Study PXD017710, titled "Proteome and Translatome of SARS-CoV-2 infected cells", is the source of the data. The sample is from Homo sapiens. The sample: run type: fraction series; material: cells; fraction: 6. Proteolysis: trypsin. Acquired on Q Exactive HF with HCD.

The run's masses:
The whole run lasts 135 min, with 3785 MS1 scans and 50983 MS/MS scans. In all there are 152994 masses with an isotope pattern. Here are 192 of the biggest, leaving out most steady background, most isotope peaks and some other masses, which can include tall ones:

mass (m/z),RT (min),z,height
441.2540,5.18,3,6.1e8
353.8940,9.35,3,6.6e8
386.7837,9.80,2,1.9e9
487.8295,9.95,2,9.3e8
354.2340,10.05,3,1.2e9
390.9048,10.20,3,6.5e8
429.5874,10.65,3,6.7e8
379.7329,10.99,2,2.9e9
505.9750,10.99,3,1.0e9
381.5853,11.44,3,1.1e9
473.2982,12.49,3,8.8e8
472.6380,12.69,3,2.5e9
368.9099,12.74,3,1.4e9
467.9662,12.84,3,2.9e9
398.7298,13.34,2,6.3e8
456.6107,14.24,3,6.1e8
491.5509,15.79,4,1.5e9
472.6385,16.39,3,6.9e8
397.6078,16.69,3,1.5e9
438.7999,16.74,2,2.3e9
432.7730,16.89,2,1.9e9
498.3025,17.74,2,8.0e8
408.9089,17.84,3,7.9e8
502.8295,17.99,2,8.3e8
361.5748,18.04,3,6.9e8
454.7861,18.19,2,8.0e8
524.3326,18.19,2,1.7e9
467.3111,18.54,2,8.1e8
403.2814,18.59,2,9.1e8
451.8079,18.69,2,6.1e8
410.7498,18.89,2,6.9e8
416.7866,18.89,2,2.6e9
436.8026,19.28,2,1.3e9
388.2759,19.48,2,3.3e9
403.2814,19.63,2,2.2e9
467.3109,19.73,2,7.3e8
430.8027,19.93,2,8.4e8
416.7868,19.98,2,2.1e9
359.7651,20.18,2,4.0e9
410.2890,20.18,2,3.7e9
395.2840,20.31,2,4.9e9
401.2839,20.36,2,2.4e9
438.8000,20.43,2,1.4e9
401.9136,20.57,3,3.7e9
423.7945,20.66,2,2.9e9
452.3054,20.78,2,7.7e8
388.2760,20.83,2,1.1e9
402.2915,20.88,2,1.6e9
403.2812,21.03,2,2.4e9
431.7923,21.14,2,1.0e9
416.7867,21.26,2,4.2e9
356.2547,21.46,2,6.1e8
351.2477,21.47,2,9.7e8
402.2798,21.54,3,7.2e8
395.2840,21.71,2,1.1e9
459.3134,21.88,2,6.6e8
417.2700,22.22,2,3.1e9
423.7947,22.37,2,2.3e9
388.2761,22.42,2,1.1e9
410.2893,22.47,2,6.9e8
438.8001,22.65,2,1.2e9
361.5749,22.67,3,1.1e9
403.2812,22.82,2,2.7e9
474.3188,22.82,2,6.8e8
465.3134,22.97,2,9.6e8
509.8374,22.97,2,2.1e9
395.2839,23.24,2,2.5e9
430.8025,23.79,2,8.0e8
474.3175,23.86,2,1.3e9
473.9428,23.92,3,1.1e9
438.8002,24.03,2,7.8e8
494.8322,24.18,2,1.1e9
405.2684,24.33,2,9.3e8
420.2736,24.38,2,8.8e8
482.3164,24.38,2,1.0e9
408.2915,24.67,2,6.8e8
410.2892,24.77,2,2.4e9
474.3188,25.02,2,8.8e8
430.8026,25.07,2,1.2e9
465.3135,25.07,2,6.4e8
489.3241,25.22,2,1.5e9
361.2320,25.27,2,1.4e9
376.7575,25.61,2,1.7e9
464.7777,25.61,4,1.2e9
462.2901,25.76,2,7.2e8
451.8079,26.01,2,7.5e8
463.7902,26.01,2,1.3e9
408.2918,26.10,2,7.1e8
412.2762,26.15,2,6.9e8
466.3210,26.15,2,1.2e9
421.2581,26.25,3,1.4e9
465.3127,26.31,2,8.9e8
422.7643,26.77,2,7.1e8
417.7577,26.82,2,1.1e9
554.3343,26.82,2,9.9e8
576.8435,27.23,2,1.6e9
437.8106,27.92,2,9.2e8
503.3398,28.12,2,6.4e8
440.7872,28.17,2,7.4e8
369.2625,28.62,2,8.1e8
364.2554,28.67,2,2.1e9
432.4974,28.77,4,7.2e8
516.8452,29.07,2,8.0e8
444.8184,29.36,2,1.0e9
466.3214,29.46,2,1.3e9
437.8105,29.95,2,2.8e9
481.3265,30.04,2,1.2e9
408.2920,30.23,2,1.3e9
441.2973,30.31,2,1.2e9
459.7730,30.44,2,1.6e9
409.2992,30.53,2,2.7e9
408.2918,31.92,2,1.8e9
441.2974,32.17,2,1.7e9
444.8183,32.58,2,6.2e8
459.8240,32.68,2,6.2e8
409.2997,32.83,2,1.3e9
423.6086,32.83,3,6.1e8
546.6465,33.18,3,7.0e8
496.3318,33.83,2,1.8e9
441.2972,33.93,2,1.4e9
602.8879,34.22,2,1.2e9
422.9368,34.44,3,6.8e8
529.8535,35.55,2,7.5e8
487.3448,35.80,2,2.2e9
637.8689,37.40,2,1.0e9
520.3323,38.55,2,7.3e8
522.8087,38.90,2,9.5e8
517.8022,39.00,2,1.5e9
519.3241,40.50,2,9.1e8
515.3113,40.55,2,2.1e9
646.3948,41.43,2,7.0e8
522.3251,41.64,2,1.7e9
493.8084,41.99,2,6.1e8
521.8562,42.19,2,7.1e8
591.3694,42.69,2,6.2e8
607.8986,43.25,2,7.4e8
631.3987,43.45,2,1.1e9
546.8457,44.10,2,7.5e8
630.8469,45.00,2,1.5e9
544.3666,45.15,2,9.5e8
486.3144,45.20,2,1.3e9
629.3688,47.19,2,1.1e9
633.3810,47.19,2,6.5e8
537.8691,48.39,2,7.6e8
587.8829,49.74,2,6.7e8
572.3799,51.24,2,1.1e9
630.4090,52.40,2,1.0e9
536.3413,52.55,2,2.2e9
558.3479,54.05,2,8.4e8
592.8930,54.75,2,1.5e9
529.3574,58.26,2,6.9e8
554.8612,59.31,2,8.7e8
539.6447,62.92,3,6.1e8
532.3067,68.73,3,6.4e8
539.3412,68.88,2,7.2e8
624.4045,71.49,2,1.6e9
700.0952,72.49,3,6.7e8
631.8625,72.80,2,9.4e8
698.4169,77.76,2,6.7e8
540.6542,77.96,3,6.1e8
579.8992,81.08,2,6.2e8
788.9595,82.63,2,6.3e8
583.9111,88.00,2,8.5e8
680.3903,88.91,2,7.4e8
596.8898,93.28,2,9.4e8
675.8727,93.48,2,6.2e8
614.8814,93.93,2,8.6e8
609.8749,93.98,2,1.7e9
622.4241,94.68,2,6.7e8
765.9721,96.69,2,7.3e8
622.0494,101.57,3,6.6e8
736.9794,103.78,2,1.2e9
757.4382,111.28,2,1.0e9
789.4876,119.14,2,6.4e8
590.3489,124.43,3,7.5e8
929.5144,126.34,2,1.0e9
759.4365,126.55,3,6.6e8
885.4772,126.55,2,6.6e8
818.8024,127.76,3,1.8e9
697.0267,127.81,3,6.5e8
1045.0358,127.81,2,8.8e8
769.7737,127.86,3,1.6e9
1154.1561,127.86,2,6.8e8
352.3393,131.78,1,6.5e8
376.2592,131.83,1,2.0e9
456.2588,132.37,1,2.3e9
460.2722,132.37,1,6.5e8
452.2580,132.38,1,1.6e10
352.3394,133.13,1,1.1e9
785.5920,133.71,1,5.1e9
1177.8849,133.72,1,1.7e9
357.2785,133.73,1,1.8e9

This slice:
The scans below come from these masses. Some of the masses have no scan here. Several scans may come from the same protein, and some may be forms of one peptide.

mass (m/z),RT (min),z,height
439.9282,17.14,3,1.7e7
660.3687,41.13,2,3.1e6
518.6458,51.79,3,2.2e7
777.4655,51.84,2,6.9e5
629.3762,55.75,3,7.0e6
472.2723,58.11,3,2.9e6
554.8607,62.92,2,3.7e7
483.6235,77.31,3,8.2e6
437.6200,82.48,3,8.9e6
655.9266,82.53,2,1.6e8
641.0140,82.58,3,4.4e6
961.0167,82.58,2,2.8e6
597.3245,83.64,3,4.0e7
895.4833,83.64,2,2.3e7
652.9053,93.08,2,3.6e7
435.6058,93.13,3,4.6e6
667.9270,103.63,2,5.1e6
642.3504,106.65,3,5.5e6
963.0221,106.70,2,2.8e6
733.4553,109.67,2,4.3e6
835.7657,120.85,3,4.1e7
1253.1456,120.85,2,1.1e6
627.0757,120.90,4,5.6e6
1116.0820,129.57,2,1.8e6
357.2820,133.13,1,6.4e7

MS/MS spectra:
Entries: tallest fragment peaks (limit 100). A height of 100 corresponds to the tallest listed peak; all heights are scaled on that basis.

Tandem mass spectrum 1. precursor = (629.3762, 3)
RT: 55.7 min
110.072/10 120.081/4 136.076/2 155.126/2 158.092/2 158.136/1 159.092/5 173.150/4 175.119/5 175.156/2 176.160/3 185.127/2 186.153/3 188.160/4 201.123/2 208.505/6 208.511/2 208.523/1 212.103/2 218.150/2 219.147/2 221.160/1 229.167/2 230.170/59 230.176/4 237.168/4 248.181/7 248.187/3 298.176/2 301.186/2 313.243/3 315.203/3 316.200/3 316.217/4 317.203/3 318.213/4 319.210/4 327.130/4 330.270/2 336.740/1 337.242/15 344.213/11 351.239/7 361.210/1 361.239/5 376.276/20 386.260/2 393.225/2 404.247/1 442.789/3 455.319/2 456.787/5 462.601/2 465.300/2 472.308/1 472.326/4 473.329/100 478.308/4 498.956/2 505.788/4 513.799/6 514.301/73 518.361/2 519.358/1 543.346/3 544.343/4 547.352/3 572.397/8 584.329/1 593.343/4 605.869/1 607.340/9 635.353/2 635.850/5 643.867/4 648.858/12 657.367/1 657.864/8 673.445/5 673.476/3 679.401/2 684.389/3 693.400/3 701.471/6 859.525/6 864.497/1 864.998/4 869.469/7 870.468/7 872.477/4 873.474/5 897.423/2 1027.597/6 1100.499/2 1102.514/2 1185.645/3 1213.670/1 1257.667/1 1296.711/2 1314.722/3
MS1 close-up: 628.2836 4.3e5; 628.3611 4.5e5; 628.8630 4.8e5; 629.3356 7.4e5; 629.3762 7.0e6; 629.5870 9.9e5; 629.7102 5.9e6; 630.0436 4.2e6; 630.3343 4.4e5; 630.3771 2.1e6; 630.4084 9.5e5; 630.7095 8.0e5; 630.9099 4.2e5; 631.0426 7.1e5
Leading candidate: [TMT6plex]-NK[TMT6plex]PNDWTVPK[TMT6plex] (99%)
Protein: D-glucuronyl C5-epimerase (GLCE, O94923)
Assigned peaks: 159.09 Imm-W | 201.12 int. TV | 212.10 int. PN | 230.17 whole tag | 237.17 y_2++ | 298.18 int. TVP | 316.22 a_1 | 327.13 int. PND | 344.21 b_1 | 351.24 b_2++ | 376.28 y_1 | 455.32 y_2-H2O | 456.79 b_4++ | 473.33 y_2 | 505.79 b_5-NH3++ | 514.30 b_5++ | 572.40 y_3 | 607.34 b_6++ | 648.86 b_7-H2O++ | 657.86 b_7++ | 673.45 y_4 | 673.48 a_2 | 684.39 int. K[TMT6plex]PND | 701.47 b_2 | 859.53 y_5 | 1027.60 b_5 | 1185.65 y_8 | 1213.67 b_6 | 1296.71 b_7-H2O | 1314.72 b_7

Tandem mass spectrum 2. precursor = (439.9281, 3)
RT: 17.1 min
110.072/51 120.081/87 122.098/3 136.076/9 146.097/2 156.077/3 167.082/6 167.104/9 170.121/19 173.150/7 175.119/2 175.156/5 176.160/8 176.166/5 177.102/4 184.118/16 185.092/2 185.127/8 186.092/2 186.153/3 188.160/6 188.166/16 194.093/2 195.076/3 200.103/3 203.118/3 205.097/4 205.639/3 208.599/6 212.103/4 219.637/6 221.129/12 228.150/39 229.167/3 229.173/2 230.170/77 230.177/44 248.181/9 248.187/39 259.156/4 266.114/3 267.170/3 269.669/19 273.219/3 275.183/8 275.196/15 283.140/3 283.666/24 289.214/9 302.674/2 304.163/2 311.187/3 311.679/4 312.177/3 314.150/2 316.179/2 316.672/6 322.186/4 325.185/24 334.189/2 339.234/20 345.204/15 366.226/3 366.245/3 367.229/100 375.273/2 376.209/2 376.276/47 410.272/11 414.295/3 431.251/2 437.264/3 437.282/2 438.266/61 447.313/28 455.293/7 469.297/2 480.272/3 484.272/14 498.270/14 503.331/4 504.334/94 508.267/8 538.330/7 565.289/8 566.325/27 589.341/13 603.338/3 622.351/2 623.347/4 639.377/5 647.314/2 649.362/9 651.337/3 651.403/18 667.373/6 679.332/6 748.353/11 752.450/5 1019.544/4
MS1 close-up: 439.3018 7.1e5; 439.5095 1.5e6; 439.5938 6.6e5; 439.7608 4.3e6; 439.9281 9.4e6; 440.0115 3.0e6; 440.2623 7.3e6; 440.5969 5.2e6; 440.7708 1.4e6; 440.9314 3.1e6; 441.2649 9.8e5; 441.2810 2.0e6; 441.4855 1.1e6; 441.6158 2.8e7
Leading candidate: [TMT6plex]-HAQTFGAK[TMT6plex] (99%)
Protein: Superkiller complex protein 2 (SKIC2, Q15477)
Assigned peaks: 110.07 Imm-H | 120.08 Imm-F | 177.10 int. FG-CO | 184.12 b_1++ | 200.10 int. AQ | 205.10 int. FG | 219.64 b_2++ | 230.17 whole tag | 283.67 b_3++ | 325.19 b_4-H2O++ | 334.19 b_4++ | 339.23 a_1 | 367.23 b_1 | 376.28 y_1 | 410.27 a_2 | 438.27 b_2 | 447.31 y_2 | 504.33 y_3 | 538.33 a_3 | 566.33 b_3 | 639.38 a_4 | 649.36 b_4-H2O | 651.40 y_4 | 667.37 b_4 | 752.45 y_5

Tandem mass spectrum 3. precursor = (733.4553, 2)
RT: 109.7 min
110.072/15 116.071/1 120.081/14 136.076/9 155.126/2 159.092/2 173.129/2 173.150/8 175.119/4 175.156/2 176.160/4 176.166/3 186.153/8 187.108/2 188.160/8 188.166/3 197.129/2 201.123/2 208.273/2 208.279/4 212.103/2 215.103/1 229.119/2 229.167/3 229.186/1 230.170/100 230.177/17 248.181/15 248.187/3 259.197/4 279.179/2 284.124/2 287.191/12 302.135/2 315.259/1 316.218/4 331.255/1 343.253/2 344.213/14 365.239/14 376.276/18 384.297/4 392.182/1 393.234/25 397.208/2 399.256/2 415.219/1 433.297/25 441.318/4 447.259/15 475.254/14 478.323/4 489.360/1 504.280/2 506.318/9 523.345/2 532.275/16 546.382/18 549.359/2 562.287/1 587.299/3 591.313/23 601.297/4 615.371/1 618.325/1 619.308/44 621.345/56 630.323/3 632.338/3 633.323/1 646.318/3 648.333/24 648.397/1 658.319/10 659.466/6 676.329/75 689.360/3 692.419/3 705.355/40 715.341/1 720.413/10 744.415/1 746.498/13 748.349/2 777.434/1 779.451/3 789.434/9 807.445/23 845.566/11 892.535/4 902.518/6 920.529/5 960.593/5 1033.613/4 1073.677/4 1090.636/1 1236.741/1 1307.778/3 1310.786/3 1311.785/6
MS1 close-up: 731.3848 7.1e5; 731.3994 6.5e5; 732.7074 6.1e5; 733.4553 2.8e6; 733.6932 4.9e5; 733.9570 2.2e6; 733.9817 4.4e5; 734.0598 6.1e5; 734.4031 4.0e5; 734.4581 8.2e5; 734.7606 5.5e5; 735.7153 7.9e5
Leading candidate: [TMT6plex]-YLDVSILGK[TMT6plex] (99%)
Protein: N(6)-adenosine-methyltransferase catalytic subunit METTL3 (METTL3, Q86U44)
Assigned peaks: 136.08 Imm-Y | 230.17 whole tag | 284.12 int. DVS-H2O | 302.14 int. DVS | 365.24 a_1 | 376.28 y_1 | 393.23 b_1 | 415.22 int. LDVS | 433.30 y_2 | 478.32 a_2 | 506.32 b_2 | 546.38 y_3 | 621.35 b_3 | 659.47 y_4 | 692.42 a_4 | 720.41 b_4 | 746.50 y_5 | 779.45 a_5 | 789.43 b_5-H2O | 807.45 b_5 | 845.57 y_6 | 892.54 a_6 | 902.52 b_6-H2O | 920.53 b_6 | 960.59 y_7 | 1033.61 b_7 | 1073.68 y_8 | 1090.64 b_8

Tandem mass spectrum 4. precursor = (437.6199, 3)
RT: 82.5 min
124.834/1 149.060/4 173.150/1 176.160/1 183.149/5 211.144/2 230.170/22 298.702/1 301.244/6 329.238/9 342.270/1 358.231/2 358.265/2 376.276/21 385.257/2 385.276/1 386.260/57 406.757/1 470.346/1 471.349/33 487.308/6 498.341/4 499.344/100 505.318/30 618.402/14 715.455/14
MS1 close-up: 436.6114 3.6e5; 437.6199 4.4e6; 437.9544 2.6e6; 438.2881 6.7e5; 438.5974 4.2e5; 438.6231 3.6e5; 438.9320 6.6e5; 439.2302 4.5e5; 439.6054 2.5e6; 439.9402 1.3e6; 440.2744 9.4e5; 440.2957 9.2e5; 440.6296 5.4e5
Leading candidate: [TMT6plex]-VGLPPLEK[TMT6plex] (99%)
Protein: Trifunctional enzyme subunit beta, mitochondrial (HADHB, P55084)
Assigned peaks: 183.15 int. LP-CO | 211.14 int. LP | 230.17 whole tag | 301.24 a_1 | 329.24 b_1 | 358.23 y_4++ | 358.27 a_2 | 376.28 y_1 | 386.26 b_2 | 406.76 y_5++ | 471.35 a_3 | 487.31 y_2-H2O | 499.34 b_3 | 505.32 y_2 | 618.40 y_3 | 715.46 y_4

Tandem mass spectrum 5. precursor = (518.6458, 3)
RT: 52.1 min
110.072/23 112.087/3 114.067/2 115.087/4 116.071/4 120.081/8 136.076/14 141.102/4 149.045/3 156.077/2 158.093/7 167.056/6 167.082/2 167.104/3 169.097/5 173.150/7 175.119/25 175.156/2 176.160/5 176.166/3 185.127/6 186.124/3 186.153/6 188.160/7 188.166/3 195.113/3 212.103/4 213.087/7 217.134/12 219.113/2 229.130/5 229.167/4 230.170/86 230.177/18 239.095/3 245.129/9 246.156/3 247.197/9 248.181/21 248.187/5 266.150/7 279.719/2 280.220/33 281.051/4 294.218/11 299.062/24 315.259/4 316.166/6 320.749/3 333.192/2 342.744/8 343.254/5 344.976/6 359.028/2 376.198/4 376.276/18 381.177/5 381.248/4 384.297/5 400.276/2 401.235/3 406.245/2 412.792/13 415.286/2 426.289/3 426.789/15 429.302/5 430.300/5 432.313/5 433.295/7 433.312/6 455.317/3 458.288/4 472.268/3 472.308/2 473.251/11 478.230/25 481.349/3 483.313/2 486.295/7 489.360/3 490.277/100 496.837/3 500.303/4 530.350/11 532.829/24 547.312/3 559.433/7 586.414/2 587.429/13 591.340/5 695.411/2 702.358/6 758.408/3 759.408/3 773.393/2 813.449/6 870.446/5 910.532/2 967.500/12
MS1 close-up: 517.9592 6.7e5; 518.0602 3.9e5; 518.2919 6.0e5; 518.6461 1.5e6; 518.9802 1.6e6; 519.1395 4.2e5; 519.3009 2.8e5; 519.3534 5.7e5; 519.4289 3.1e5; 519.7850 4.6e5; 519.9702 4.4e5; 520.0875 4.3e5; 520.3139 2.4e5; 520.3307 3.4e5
Leading candidate: [TMT6plex]-K[TMT6plex]PPAPDPFAR (99%)
Protein: Rho-associated protein kinase 2 (ROCK2, O75116)
Assigned peaks: 112.09 Imm-R-NH3 | 120.08 Imm-F | 158.09 y_1-NH3 | 175.12 y_1 | 229.13 y_2-NH3 | 230.17 whole tag | 246.16 y_2 | 266.15 int. PPA | 294.22 b_1++ | 316.17 int. PFA | 342.74 b_2++ | 376.20 y_3-NH3 | 381.18 int. PAPD | 426.79 b_4++ | 472.27 y_4-H2O | 473.25 y_4-NH3 | 478.23 int. PPAPD | 490.28 y_4 | 532.83 b_6++ | 559.43 a_1 | 587.43 b_1 | 702.36 y_6 | 773.39 y_7 | 870.45 y_8 | 967.50 y_9

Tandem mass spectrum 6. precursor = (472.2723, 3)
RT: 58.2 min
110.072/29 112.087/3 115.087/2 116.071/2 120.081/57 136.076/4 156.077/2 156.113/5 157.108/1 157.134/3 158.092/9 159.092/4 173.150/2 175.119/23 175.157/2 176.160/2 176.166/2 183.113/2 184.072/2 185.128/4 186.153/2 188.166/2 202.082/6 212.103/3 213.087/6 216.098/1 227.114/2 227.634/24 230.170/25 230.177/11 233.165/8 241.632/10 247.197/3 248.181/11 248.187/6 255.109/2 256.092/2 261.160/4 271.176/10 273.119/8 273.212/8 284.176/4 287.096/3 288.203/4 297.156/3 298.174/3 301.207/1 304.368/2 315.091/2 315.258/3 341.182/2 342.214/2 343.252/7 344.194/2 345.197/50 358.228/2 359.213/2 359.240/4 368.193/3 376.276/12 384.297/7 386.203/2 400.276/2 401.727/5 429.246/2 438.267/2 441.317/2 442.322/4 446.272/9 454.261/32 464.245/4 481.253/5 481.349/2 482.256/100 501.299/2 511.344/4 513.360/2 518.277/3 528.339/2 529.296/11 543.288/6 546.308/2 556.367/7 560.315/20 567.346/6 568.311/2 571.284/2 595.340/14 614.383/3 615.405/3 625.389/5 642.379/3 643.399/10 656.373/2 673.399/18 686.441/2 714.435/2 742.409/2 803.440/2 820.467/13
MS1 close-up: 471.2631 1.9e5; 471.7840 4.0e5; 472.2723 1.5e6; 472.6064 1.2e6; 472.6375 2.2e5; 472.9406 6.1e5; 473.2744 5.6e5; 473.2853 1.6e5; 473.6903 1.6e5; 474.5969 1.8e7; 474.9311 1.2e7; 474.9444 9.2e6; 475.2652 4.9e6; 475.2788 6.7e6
Leading candidate: [TMT6plex]-DHIFLNSALR (99%)
Protein: D-glucuronyl C5-epimerase (GLCE, O94923)
Assigned peaks: 110.07 Imm-H | 112.09 Imm-R-NH3 | 120.08 Imm-F | 157.11 y_1-H2O | 157.13 int. AL-CO | 158.09 y_1-NH3 | 175.12 y_1 | 184.07 int. NS-H2O | 185.13 int. AL | 202.08 int. NS | 230.17 whole tag | 233.17 int. IF-CO | 241.63 b_2++ | 255.11 int. NSA-H2O | 261.16 int. IF | 271.18 y_2-NH3 | 273.12 int. NSA | 288.20 y_2 | 298.17 b_3++ | 342.21 y_3-NH3 | 345.20 b_1 | 359.24 y_3 | 386.20 int. LNSA | 429.25 y_4-NH3 | 446.27 y_4 | 454.26 a_2 | 464.25 b_2-H2O | 482.26 b_2 | 543.29 y_5-NH3 | 560.32 y_5 | 567.35 a_3 | 595.34 b_3 | 656.37 y_6-NH3 | 673.40 y_6 | 742.41 b_4 | 803.44 y_7-NH3 | 820.47 y_7

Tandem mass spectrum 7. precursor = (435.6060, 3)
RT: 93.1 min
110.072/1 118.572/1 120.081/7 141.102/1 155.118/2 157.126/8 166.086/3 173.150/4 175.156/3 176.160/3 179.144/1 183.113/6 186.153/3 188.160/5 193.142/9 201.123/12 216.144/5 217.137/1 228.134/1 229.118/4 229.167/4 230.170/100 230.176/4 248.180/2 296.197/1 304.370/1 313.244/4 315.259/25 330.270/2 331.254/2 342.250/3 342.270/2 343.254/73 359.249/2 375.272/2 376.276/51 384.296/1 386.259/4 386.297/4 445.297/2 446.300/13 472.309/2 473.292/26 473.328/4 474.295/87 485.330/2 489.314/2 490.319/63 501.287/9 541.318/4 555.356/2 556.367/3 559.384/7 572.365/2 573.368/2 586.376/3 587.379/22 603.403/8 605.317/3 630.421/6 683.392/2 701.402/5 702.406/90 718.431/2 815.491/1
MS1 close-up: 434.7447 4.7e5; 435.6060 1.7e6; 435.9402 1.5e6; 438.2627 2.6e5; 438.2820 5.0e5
Leading candidate: [TMT6plex]-LMLDLNK[TMT6plex] (99%)
Protein: Trifunctional enzyme subunit beta, mitochondrial (HADHB, P55084)
Assigned peaks: 201.12 int. LD-CO | 228.13 int. LN | 229.12 int. LD | 230.17 whole tag | 315.26 a_1 | 343.25 b_1 | 359.25 y_1-NH3 | 376.28 y_1 | 446.30 a_2 | 472.31 y_2-H2O | 473.29 y_2-NH3 | 474.30 b_2 | 490.32 y_2 | 559.38 a_3 | 586.38 y_3-NH3 | 587.38 b_3 | 603.40 y_3 | 701.40 y_4-NH3 | 702.41 b_4 | 718.43 y_4 | 815.49 b_5

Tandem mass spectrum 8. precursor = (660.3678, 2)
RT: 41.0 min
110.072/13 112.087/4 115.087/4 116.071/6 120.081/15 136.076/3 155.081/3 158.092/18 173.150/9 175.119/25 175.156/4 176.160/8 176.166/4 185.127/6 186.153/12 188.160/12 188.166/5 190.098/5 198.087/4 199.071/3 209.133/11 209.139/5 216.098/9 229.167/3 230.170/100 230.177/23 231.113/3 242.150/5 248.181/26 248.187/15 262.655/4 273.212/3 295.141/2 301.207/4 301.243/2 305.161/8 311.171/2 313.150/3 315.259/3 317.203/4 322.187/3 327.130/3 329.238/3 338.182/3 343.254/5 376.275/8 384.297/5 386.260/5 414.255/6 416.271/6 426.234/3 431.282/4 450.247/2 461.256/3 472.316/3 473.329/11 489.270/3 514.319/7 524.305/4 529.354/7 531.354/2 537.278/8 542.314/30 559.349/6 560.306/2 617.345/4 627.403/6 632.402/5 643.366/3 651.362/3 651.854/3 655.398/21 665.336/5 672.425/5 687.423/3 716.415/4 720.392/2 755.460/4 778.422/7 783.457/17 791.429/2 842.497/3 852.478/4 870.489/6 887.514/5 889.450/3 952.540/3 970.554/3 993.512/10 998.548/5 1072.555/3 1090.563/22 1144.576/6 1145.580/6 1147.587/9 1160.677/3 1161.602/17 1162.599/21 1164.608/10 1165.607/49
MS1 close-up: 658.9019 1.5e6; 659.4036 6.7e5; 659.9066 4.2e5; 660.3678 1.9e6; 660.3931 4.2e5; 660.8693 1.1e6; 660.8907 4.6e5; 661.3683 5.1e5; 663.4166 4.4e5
Leading candidate: [TMT6plex]-PSQLQSQFR (99%)
Protein: Superkiller complex protein 2 (SKIC2, Q15477)
Assigned peaks: 112.09 Imm-R-NH3 | 120.08 Imm-F | 158.09 y_1-NH3 | 175.12 y_1 | 230.17 whole tag | 305.16 y_2-NH3 | 322.19 y_2 | 386.26 a_2 | 414.26 b_2 | 450.25 y_3 | 514.32 a_3 | 524.31 b_3-H2O | 537.28 y_4 | 542.31 b_3 | 627.40 a_4 | 651.36 parent-H2O++ | 651.85 parent-NH3++ | 655.40 b_4 | 665.34 y_5 | 755.46 a_5 | 778.42 y_6 | 783.46 b_5 | 842.50 a_6 | 852.48 b_6-H2O | 870.49 b_6 | 889.45 y_7-NH3 | 970.55 a_7 | 993.51 y_8 | 998.55 b_7

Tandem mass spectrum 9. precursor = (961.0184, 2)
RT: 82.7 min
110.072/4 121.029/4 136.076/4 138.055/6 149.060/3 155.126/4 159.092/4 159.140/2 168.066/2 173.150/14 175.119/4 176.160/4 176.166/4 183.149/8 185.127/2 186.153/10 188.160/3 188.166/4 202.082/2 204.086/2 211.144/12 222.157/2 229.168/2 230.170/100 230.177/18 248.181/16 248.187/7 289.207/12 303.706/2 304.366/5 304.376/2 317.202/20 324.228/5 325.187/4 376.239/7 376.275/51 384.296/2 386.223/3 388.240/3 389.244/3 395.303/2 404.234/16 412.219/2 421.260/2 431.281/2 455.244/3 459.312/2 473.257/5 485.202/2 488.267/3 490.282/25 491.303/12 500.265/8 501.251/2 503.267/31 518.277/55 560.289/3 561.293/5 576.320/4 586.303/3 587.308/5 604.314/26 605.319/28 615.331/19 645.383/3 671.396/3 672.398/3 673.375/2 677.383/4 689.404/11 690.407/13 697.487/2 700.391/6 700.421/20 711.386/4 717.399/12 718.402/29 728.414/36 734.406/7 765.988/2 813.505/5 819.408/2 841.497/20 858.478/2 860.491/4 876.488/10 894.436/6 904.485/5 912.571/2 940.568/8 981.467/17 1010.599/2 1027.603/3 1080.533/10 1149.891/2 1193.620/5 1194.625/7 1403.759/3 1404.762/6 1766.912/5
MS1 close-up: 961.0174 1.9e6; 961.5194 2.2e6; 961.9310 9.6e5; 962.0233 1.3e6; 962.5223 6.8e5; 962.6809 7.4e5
Leading candidate: [TMT6plex]-SSNPIIVSC[Carbamidomethyl]GWDK[TMT6plex] (99%)
Protein: Small ribosomal subunit protein RACK1 (RACK1, P63244)
Assigned peaks: 159.09 Imm-W | 230.17 whole tag | 289.21 a_1 | 317.20 b_1 | 324.23 int. PII | 325.19 int. NPI | 376.24 a_2 | 376.28 y_1 | 386.22 b_2-H2O | 404.23 b_2 | 412.22 int. SNPI | 490.28 a_3 | 491.30 y_2 | 500.27 b_3-H2O | 501.25 b_3-NH3 | 518.28 b_3 | 615.33 b_4 | 677.38 y_3 | 700.42 a_5 | 711.39 b_5-NH3 | 728.41 b_5 | 734.41 y_4 | 813.51 a_6 | 841.50 b_6 | 894.44 y_5 | 912.57 a_7 | 940.57 b_7 | 981.47 y_6 | 1027.60 b_8 | 1080.53 y_7 | 1193.62 y_8 | 1194.63 y_8 isotope | 1403.76 y_10

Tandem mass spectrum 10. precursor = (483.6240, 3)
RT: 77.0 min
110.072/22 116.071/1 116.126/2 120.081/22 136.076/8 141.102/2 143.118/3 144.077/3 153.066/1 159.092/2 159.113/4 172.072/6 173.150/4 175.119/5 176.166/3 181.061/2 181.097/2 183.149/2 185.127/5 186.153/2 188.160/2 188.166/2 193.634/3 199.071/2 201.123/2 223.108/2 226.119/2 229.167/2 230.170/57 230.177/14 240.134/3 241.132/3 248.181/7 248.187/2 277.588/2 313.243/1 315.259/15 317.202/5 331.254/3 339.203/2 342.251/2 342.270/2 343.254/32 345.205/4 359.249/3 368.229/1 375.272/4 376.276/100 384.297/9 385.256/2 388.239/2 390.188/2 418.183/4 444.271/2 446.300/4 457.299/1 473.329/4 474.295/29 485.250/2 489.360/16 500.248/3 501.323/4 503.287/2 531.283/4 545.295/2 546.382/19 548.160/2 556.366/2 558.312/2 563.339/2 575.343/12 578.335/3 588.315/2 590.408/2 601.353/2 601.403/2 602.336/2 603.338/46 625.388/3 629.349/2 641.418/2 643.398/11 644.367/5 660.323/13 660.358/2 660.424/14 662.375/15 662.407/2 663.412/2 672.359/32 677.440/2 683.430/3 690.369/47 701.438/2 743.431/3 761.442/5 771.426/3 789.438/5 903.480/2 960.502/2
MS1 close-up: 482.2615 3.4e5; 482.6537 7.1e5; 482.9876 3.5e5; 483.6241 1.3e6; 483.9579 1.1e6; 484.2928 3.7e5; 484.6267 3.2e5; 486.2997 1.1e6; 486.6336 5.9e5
Leading candidate: [TMT6plex]-IMESVNGLK[TMT6plex] (99%)
Protein: Superkiller complex protein 2 (SKIC2, Q15477)
Assigned peaks: 144.08 int. NG-CO | 172.07 int. NG | 230.17 whole tag | 315.26 a_1 | 343.25 b_1 | 359.25 y_1-NH3 | 376.28 y_1 | 446.30 a_2 | 474.30 b_2 | 489.36 y_2 | 545.30 y_8-NH3++ | 546.38 y_3 | 575.34 a_3 | 603.34 b_3 | 643.40 y_4-NH3 | 660.42 y_4 | 662.38 a_4 | 672.36 b_4-H2O | 690.37 b_4 | 761.44 a_5 | 771.43 b_5-H2O | 789.44 b_5 | 903.48 b_6 | 960.50 b_7

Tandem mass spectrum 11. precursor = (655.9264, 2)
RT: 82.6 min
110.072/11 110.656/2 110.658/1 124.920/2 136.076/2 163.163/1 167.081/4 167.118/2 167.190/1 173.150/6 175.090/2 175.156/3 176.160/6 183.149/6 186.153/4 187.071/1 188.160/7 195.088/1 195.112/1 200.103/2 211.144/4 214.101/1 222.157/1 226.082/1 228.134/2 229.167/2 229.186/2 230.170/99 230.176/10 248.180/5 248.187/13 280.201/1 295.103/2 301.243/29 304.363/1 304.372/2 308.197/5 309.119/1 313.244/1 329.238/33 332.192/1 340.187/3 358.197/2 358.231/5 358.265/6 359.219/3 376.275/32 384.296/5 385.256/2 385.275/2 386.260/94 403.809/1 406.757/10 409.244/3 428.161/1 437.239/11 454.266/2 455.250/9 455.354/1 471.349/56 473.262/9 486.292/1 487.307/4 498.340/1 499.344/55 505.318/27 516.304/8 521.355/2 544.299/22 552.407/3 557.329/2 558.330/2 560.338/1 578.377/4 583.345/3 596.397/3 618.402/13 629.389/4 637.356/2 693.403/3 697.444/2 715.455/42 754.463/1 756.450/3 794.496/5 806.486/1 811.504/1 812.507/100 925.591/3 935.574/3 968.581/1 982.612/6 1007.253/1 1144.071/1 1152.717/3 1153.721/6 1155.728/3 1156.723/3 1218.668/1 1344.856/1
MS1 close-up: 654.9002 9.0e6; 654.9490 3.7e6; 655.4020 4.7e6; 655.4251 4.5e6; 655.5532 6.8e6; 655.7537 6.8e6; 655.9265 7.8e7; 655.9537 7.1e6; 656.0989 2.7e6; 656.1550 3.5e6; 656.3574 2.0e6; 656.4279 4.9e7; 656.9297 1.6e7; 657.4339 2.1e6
The same neutral mass as scan 4, in a different charge state and at about the same time. Recurring here: scan 4's b_2, b_3, y_1, y_2, y_3, y_4, y_4++ and y_5++.
Leading candidate: [TMT6plex]-VGLPPLEK[TMT6plex] (99%)
Protein: Trifunctional enzyme subunit beta, mitochondrial (HADHB, P55084)
Assigned peaks: 167.12 int. PP-CO | 183.15 int. LP-CO | 195.11 int. PP | 211.14 int. LP | 230.17 whole tag | 301.24 a_1 | 308.20 int. LPP | 329.24 b_1 | 340.19 int. PLE | 358.23 y_4++ | 358.27 a_2 | 376.28 y_1 | 386.26 b_2 | 406.76 y_5++ | 437.24 int. PPLE | 471.35 a_3 | 487.31 y_2-H2O | 499.34 b_3 | 505.32 y_2 | 596.40 b_4 | 618.40 y_3 | 697.44 y_4-H2O | 715.46 y_4 | 794.50 y_5-H2O | 812.51 y_5 | 925.59 y_6 | 935.57 b_7 | 982.61 y_7

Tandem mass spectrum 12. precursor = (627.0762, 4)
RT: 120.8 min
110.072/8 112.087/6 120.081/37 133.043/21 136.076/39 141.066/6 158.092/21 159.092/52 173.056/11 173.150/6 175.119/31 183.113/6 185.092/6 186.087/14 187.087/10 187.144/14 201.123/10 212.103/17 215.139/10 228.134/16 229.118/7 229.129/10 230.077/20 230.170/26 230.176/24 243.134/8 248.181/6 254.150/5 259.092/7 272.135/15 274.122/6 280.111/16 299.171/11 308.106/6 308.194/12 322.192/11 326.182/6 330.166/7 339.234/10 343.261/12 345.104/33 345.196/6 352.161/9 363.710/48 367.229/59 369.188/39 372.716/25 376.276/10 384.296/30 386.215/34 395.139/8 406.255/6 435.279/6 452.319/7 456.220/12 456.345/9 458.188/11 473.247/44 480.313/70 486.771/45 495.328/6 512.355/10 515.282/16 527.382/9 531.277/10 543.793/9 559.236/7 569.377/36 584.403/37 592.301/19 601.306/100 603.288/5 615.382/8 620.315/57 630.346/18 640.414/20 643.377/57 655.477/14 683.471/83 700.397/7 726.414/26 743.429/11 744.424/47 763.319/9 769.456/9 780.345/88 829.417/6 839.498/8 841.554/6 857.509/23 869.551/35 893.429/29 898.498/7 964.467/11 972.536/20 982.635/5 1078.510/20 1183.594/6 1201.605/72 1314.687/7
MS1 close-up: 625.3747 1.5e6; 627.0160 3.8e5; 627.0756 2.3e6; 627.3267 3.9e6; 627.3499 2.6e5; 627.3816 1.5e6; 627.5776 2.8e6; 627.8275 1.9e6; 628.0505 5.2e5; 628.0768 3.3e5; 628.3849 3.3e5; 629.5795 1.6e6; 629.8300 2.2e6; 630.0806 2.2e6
Leading candidate: [TMT6plex]-HLYTLDGGDIINALC[Carbamidomethyl]FSPNR (99%)
Protein: Small ribosomal subunit protein RACK1 (RACK1, P63244)
Assigned peaks: 110.07 Imm-H | 112.09 Imm-R-NH3 | 120.08 Imm-F | 133.04 Imm-C(cam) | 136.08 Imm-Y | 158.09 y_1-NH3 | 173.06 int. DG | 175.12 y_1 | 185.09 int. SP | 186.09 int. NA | 187.14 int. TL-CO | 201.12 int. LD-CO | 212.10 int. PN | 215.14 int. TL | 228.13 int. IN | 229.12 int. LD | 230.08 int. DGG | 230.17 whole tag | 272.14 y_2-NH3 | 274.12 int. LC[Carbamidomethyl] | 280.11 int. C[Carbamidomethyl]F-CO | 299.17 int. INA | 308.11 int. C[Carbamidomethyl]F | 322.19 b_3++ | 330.17 int. TLD | 339.23 a_1 | 345.10 int. DGGD | 363.71 b_4-H2O++ | 367.23 b_1 | 369.19 y_3-NH3 | 372.72 b_4++ | 386.22 y_3 | 395.14 int. C[Carbamidomethyl]FS | 452.32 a_2 | 456.22 y_4-NH3 | 473.25 y_4 | 480.31 b_2 | 486.77 b_6++ | 515.28 b_7++ | 543.79 b_8++ | 592.30 b_9-H2O++ | 601.31 b_9++ | 603.29 y_5-NH3 | 615.38 a_3 | 620.32 y_5 | 643.38 b_3 | 726.41 b_4-H2O | 744.42 b_4 | 763.32 y_6-NH3 | 780.35 y_6 | 839.50 b_5-H2O | 857.51 b_5 | 893.43 y_7 | 964.47 y_8 | 972.54 b_6 | 1078.51 y_9 | 1183.59 b_9-H2O | 1201.61 b_9 | 1314.69 b_10

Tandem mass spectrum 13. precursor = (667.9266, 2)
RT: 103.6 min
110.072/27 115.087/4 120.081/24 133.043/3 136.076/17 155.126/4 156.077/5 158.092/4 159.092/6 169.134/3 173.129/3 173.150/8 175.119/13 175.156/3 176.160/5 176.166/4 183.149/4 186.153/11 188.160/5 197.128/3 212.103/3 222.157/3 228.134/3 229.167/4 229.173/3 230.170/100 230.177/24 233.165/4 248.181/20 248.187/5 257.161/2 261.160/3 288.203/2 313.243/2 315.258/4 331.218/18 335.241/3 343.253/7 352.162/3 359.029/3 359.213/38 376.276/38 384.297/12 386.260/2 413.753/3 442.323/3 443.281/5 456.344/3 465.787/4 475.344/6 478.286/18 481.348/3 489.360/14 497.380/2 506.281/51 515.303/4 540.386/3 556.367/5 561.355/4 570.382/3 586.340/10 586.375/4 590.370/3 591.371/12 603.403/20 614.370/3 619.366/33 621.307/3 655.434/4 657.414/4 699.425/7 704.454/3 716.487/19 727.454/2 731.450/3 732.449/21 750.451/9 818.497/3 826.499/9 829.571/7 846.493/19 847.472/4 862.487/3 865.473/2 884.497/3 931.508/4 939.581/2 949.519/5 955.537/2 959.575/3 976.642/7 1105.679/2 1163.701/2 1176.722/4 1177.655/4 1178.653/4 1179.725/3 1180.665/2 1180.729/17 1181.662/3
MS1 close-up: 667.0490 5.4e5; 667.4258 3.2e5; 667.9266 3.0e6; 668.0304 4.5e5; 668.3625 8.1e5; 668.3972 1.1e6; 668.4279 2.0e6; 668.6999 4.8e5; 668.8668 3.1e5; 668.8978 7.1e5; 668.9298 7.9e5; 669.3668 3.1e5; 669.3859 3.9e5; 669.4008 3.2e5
Leading candidate: [TMT6plex]-EFILNLK[TMT6plex] (99%)
Protein: Neurolysin, mitochondrial (NLN, Q9BYT8)
Assigned peaks: 120.08 Imm-F | 230.17 whole tag | 331.22 a_1 | 359.21 b_1 | 376.28 y_1 | 478.29 a_2 | 489.36 y_2 | 506.28 b_2 | 586.38 y_3-NH3 | 591.37 a_3 | 603.40 y_3 | 619.37 b_3 | 704.45 a_4 | 716.49 y_4 | 732.45 b_4 | 818.50 a_5 | 829.57 y_5 | 846.49 b_5 | 959.58 b_6 | 976.64 y_6
Further peaks fit a co-eluting peptide: [TMT6plex]-LQDLYSIVR [z=2] - 175.12 y_1 | 586.34 b_3 | 699.43 b_4 | 750.45 y_6 | 862.49 b_5 | 865.47 y_7 | 949.52 b_6

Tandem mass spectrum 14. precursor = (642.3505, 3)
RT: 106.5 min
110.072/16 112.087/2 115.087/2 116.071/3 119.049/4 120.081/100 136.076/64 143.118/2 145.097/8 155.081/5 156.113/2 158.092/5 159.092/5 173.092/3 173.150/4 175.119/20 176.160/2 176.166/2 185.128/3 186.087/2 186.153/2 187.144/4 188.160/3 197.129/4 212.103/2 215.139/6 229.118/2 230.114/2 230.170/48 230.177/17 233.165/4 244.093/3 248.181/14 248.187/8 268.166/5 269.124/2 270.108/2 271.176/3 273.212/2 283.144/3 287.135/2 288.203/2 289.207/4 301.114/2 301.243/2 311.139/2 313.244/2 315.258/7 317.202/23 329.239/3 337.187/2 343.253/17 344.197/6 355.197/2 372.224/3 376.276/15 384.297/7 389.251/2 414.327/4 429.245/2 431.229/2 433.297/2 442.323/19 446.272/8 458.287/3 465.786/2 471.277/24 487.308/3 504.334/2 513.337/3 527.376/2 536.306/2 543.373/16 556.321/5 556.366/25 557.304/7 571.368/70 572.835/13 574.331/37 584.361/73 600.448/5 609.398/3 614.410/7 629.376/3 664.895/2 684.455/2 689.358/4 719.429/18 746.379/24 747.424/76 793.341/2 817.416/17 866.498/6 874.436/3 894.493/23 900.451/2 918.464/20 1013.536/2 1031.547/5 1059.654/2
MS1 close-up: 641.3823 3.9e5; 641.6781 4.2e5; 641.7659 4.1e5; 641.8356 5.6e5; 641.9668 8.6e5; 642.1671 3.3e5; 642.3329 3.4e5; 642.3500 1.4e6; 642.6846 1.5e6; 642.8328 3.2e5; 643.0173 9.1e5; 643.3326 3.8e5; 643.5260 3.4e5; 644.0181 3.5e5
Leading candidate: [TMT6plex]-SPGLYFLTAGDQGTLR (99%)
Protein: Transducin beta-like protein 3 (TBL3, Q12788)
Assigned peaks: 112.09 Imm-R-NH3 | 120.08 Imm-F | 136.08 Imm-Y | 145.10 int. TA-CO | 155.08 int. PG | 158.09 y_1-NH3 | 173.09 int. TA | 175.12 y_1 | 186.09 int. QG | 187.14 int. LT-CO | 197.13 int. LT-H2O | 212.10 int. TAG-H2O | 215.14 int. LT | 230.11 int. TAG | 230.17 whole tag | 244.09 int. DQ | 268.17 int. PGL | 269.12 int. QGT-H2O | 271.18 y_2-NH3 | 283.14 int. YF-CO | 287.14 int. QGT | 288.20 y_2 | 289.21 a_1 | 301.11 int. GDQ | 311.14 int. YF | 317.20 b_1 | 372.22 y_3-NH3 | 389.25 y_3 | 429.25 y_4-NH3 | 431.23 int. PGLY | 446.27 y_4 | 471.28 b_3 | 556.32 y_5-H2O | 556.37 a_4 | 557.30 y_5-NH3 | 574.33 y_5 | 584.36 b_4 | 689.36 y_6 | 719.43 a_5 | 746.38 y_7 | 747.42 b_5 | 817.42 y_8 | 866.50 a_6 | 894.49 b_6 | 900.45 y_9-H2O | 918.46 y_9 | 1013.54 y_10-H2O | 1031.55 y_10

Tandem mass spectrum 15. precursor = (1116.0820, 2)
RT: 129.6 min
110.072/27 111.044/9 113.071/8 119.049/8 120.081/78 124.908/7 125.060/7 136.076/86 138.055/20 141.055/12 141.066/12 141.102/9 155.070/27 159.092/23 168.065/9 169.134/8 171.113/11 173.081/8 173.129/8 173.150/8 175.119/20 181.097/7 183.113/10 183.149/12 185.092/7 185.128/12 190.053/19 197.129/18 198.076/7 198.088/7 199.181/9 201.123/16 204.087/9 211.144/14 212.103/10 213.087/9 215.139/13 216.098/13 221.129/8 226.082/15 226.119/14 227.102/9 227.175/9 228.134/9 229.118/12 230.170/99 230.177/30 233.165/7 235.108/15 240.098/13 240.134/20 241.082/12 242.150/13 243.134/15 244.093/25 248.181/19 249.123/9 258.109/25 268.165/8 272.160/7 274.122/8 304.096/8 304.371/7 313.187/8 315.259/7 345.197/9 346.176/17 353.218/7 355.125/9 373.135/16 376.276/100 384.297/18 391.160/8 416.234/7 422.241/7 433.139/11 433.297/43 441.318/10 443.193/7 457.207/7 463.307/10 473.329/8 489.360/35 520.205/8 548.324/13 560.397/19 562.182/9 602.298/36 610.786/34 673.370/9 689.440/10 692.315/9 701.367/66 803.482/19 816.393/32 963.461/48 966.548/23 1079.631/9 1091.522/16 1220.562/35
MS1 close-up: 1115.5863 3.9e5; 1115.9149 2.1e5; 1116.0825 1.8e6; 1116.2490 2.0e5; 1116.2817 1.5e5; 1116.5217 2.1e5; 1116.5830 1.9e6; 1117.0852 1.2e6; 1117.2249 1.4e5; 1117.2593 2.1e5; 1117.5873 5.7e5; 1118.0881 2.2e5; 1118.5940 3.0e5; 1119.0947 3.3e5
Leading candidate: unassigned

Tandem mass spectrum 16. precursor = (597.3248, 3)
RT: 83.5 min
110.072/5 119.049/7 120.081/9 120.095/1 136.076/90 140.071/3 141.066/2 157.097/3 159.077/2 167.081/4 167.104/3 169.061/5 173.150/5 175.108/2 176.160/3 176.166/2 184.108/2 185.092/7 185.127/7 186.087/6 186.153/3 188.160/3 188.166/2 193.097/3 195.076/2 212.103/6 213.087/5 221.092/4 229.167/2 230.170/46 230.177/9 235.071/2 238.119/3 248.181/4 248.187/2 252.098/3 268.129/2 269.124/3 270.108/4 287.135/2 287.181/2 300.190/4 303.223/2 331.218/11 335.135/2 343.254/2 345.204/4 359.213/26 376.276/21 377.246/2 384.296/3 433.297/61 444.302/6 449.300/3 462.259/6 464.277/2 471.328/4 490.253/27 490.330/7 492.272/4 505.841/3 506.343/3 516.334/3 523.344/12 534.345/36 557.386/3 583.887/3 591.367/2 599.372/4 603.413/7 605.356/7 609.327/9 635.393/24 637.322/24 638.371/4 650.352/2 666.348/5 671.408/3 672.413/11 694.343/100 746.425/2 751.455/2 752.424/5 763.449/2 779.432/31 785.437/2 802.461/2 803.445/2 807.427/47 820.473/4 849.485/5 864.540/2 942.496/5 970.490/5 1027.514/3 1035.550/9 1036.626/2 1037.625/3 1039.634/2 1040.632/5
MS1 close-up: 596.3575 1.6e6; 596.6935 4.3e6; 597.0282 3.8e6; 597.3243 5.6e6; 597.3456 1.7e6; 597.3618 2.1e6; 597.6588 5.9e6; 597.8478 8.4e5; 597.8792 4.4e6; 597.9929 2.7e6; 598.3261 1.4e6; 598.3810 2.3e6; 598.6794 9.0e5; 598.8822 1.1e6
Leading candidate: [TMT6plex]-EMFGLYGQTTGK[TMT6plex] (99%)
Protein: Small COPII coat GTPase SAR1B (SAR1B, Q9Y6B6)
Assigned peaks: 120.08 Imm-F | 136.08 Imm-Y | 141.07 int. TG-H2O | 159.08 int. TG | 186.09 int. GQ | 193.10 int. YG-CO | 221.09 int. YG | 230.17 whole tag | 269.12 int. GQT-H2O | 287.14 int. GQT | 331.22 a_1 | 359.21 b_1 | 376.28 y_1 | 433.30 y_2 | 462.26 a_2 | 490.25 b_2 | 492.27 y_7++ | 516.33 y_3-H2O | 534.35 y_3 | 609.33 a_3 | 635.39 y_4 | 637.32 b_3 | 666.35 a_4 | 694.34 b_4 | 746.43 y_5-NH3 | 763.45 y_5 | 779.43 a_5 | 802.46 y_6-H2O | 803.45 y_6-NH3 | 807.43 b_5 | 820.47 y_6 | 942.50 a_6 | 970.49 b_6 | 1027.51 b_7

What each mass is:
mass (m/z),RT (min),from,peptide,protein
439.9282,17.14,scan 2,[TMT6plex]-HAQTFGAK[TMT6plex],SKIC2
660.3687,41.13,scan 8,[TMT6plex]-PSQLQSQFR,SKIC2
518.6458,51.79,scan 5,[TMT6plex]-K[TMT6plex]PPAPDPFAR,ROCK2
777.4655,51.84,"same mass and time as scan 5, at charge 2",[TMT6plex]-K[TMT6plex]PPAPDPFAR,ROCK2
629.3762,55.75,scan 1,[TMT6plex]-NK[TMT6plex]PNDWTVPK[TMT6plex],GLCE
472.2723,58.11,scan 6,[TMT6plex]-DHIFLNSALR,GLCE
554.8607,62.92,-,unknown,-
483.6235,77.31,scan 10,[TMT6plex]-IMESVNGLK[TMT6plex],SKIC2
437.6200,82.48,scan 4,[TMT6plex]-VGLPPLEK[TMT6plex],HADHB
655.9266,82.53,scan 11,[TMT6plex]-VGLPPLEK[TMT6plex],HADHB
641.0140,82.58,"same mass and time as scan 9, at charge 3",[TMT6plex]-SSNPIIVSC[Carbamidomethyl]GWDK[TMT6plex],RACK1
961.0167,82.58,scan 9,[TMT6plex]-SSNPIIVSC[Carbamidomethyl]GWDK[TMT6plex],RACK1
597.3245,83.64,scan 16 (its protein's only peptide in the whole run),[TMT6plex]-EMFGLYGQTTGK[TMT6plex],SAR1B (rests on one peptide)
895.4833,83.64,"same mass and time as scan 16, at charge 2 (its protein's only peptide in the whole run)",[TMT6plex]-EMFGLYGQTTGK[TMT6plex],SAR1B (rests on one peptide)
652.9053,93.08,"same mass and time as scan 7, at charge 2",[TMT6plex]-LMLDLNK[TMT6plex],HADHB
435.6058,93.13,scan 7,[TMT6plex]-LMLDLNK[TMT6plex],HADHB
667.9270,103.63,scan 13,[TMT6plex]-EFILNLK[TMT6plex],NLN
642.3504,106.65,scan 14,[TMT6plex]-SPGLYFLTAGDQGTLR,TBL3
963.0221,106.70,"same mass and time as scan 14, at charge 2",[TMT6plex]-SPGLYFLTAGDQGTLR,TBL3
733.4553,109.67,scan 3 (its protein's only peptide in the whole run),[TMT6plex]-YLDVSILGK[TMT6plex],METTL3 (rests on one peptide)
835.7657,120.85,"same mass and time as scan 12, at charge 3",[TMT6plex]-HLYTLDGGDIINALC[Carbamidomethyl]FSPNR,RACK1
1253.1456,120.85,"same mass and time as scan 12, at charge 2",[TMT6plex]-HLYTLDGGDIINALC[Carbamidomethyl]FSPNR,RACK1
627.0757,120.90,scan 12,[TMT6plex]-HLYTLDGGDIINALC[Carbamidomethyl]FSPNR,RACK1
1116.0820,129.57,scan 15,unknown,-
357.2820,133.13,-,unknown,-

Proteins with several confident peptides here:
- Scans 1 and 6: 2 peptides of D-glucuronyl C5-epimerase (GLCE, O94923). These scans cover residues 245-254 and 463-472 of its 617 residues.
- Scans 2, 8 and 10: 3 peptides of Superkiller complex protein 2 (SKIC2, Q15477). These scans cover residues 532-539, 737-745 and 829-837 of its 1246 residues.
- Scans 4, 7 and 11: 2 peptides of Trifunctional enzyme subunit beta, mitochondrial (HADHB, P55084). These scans cover residues 182-188 and 409-416 of its 474 residues.
- Scans 9 and 12: 2 peptides of Small ribosomal subunit protein RACK1 (RACK1, P63244). These scans cover residues 160-172 and 226-245 of its 317 residues.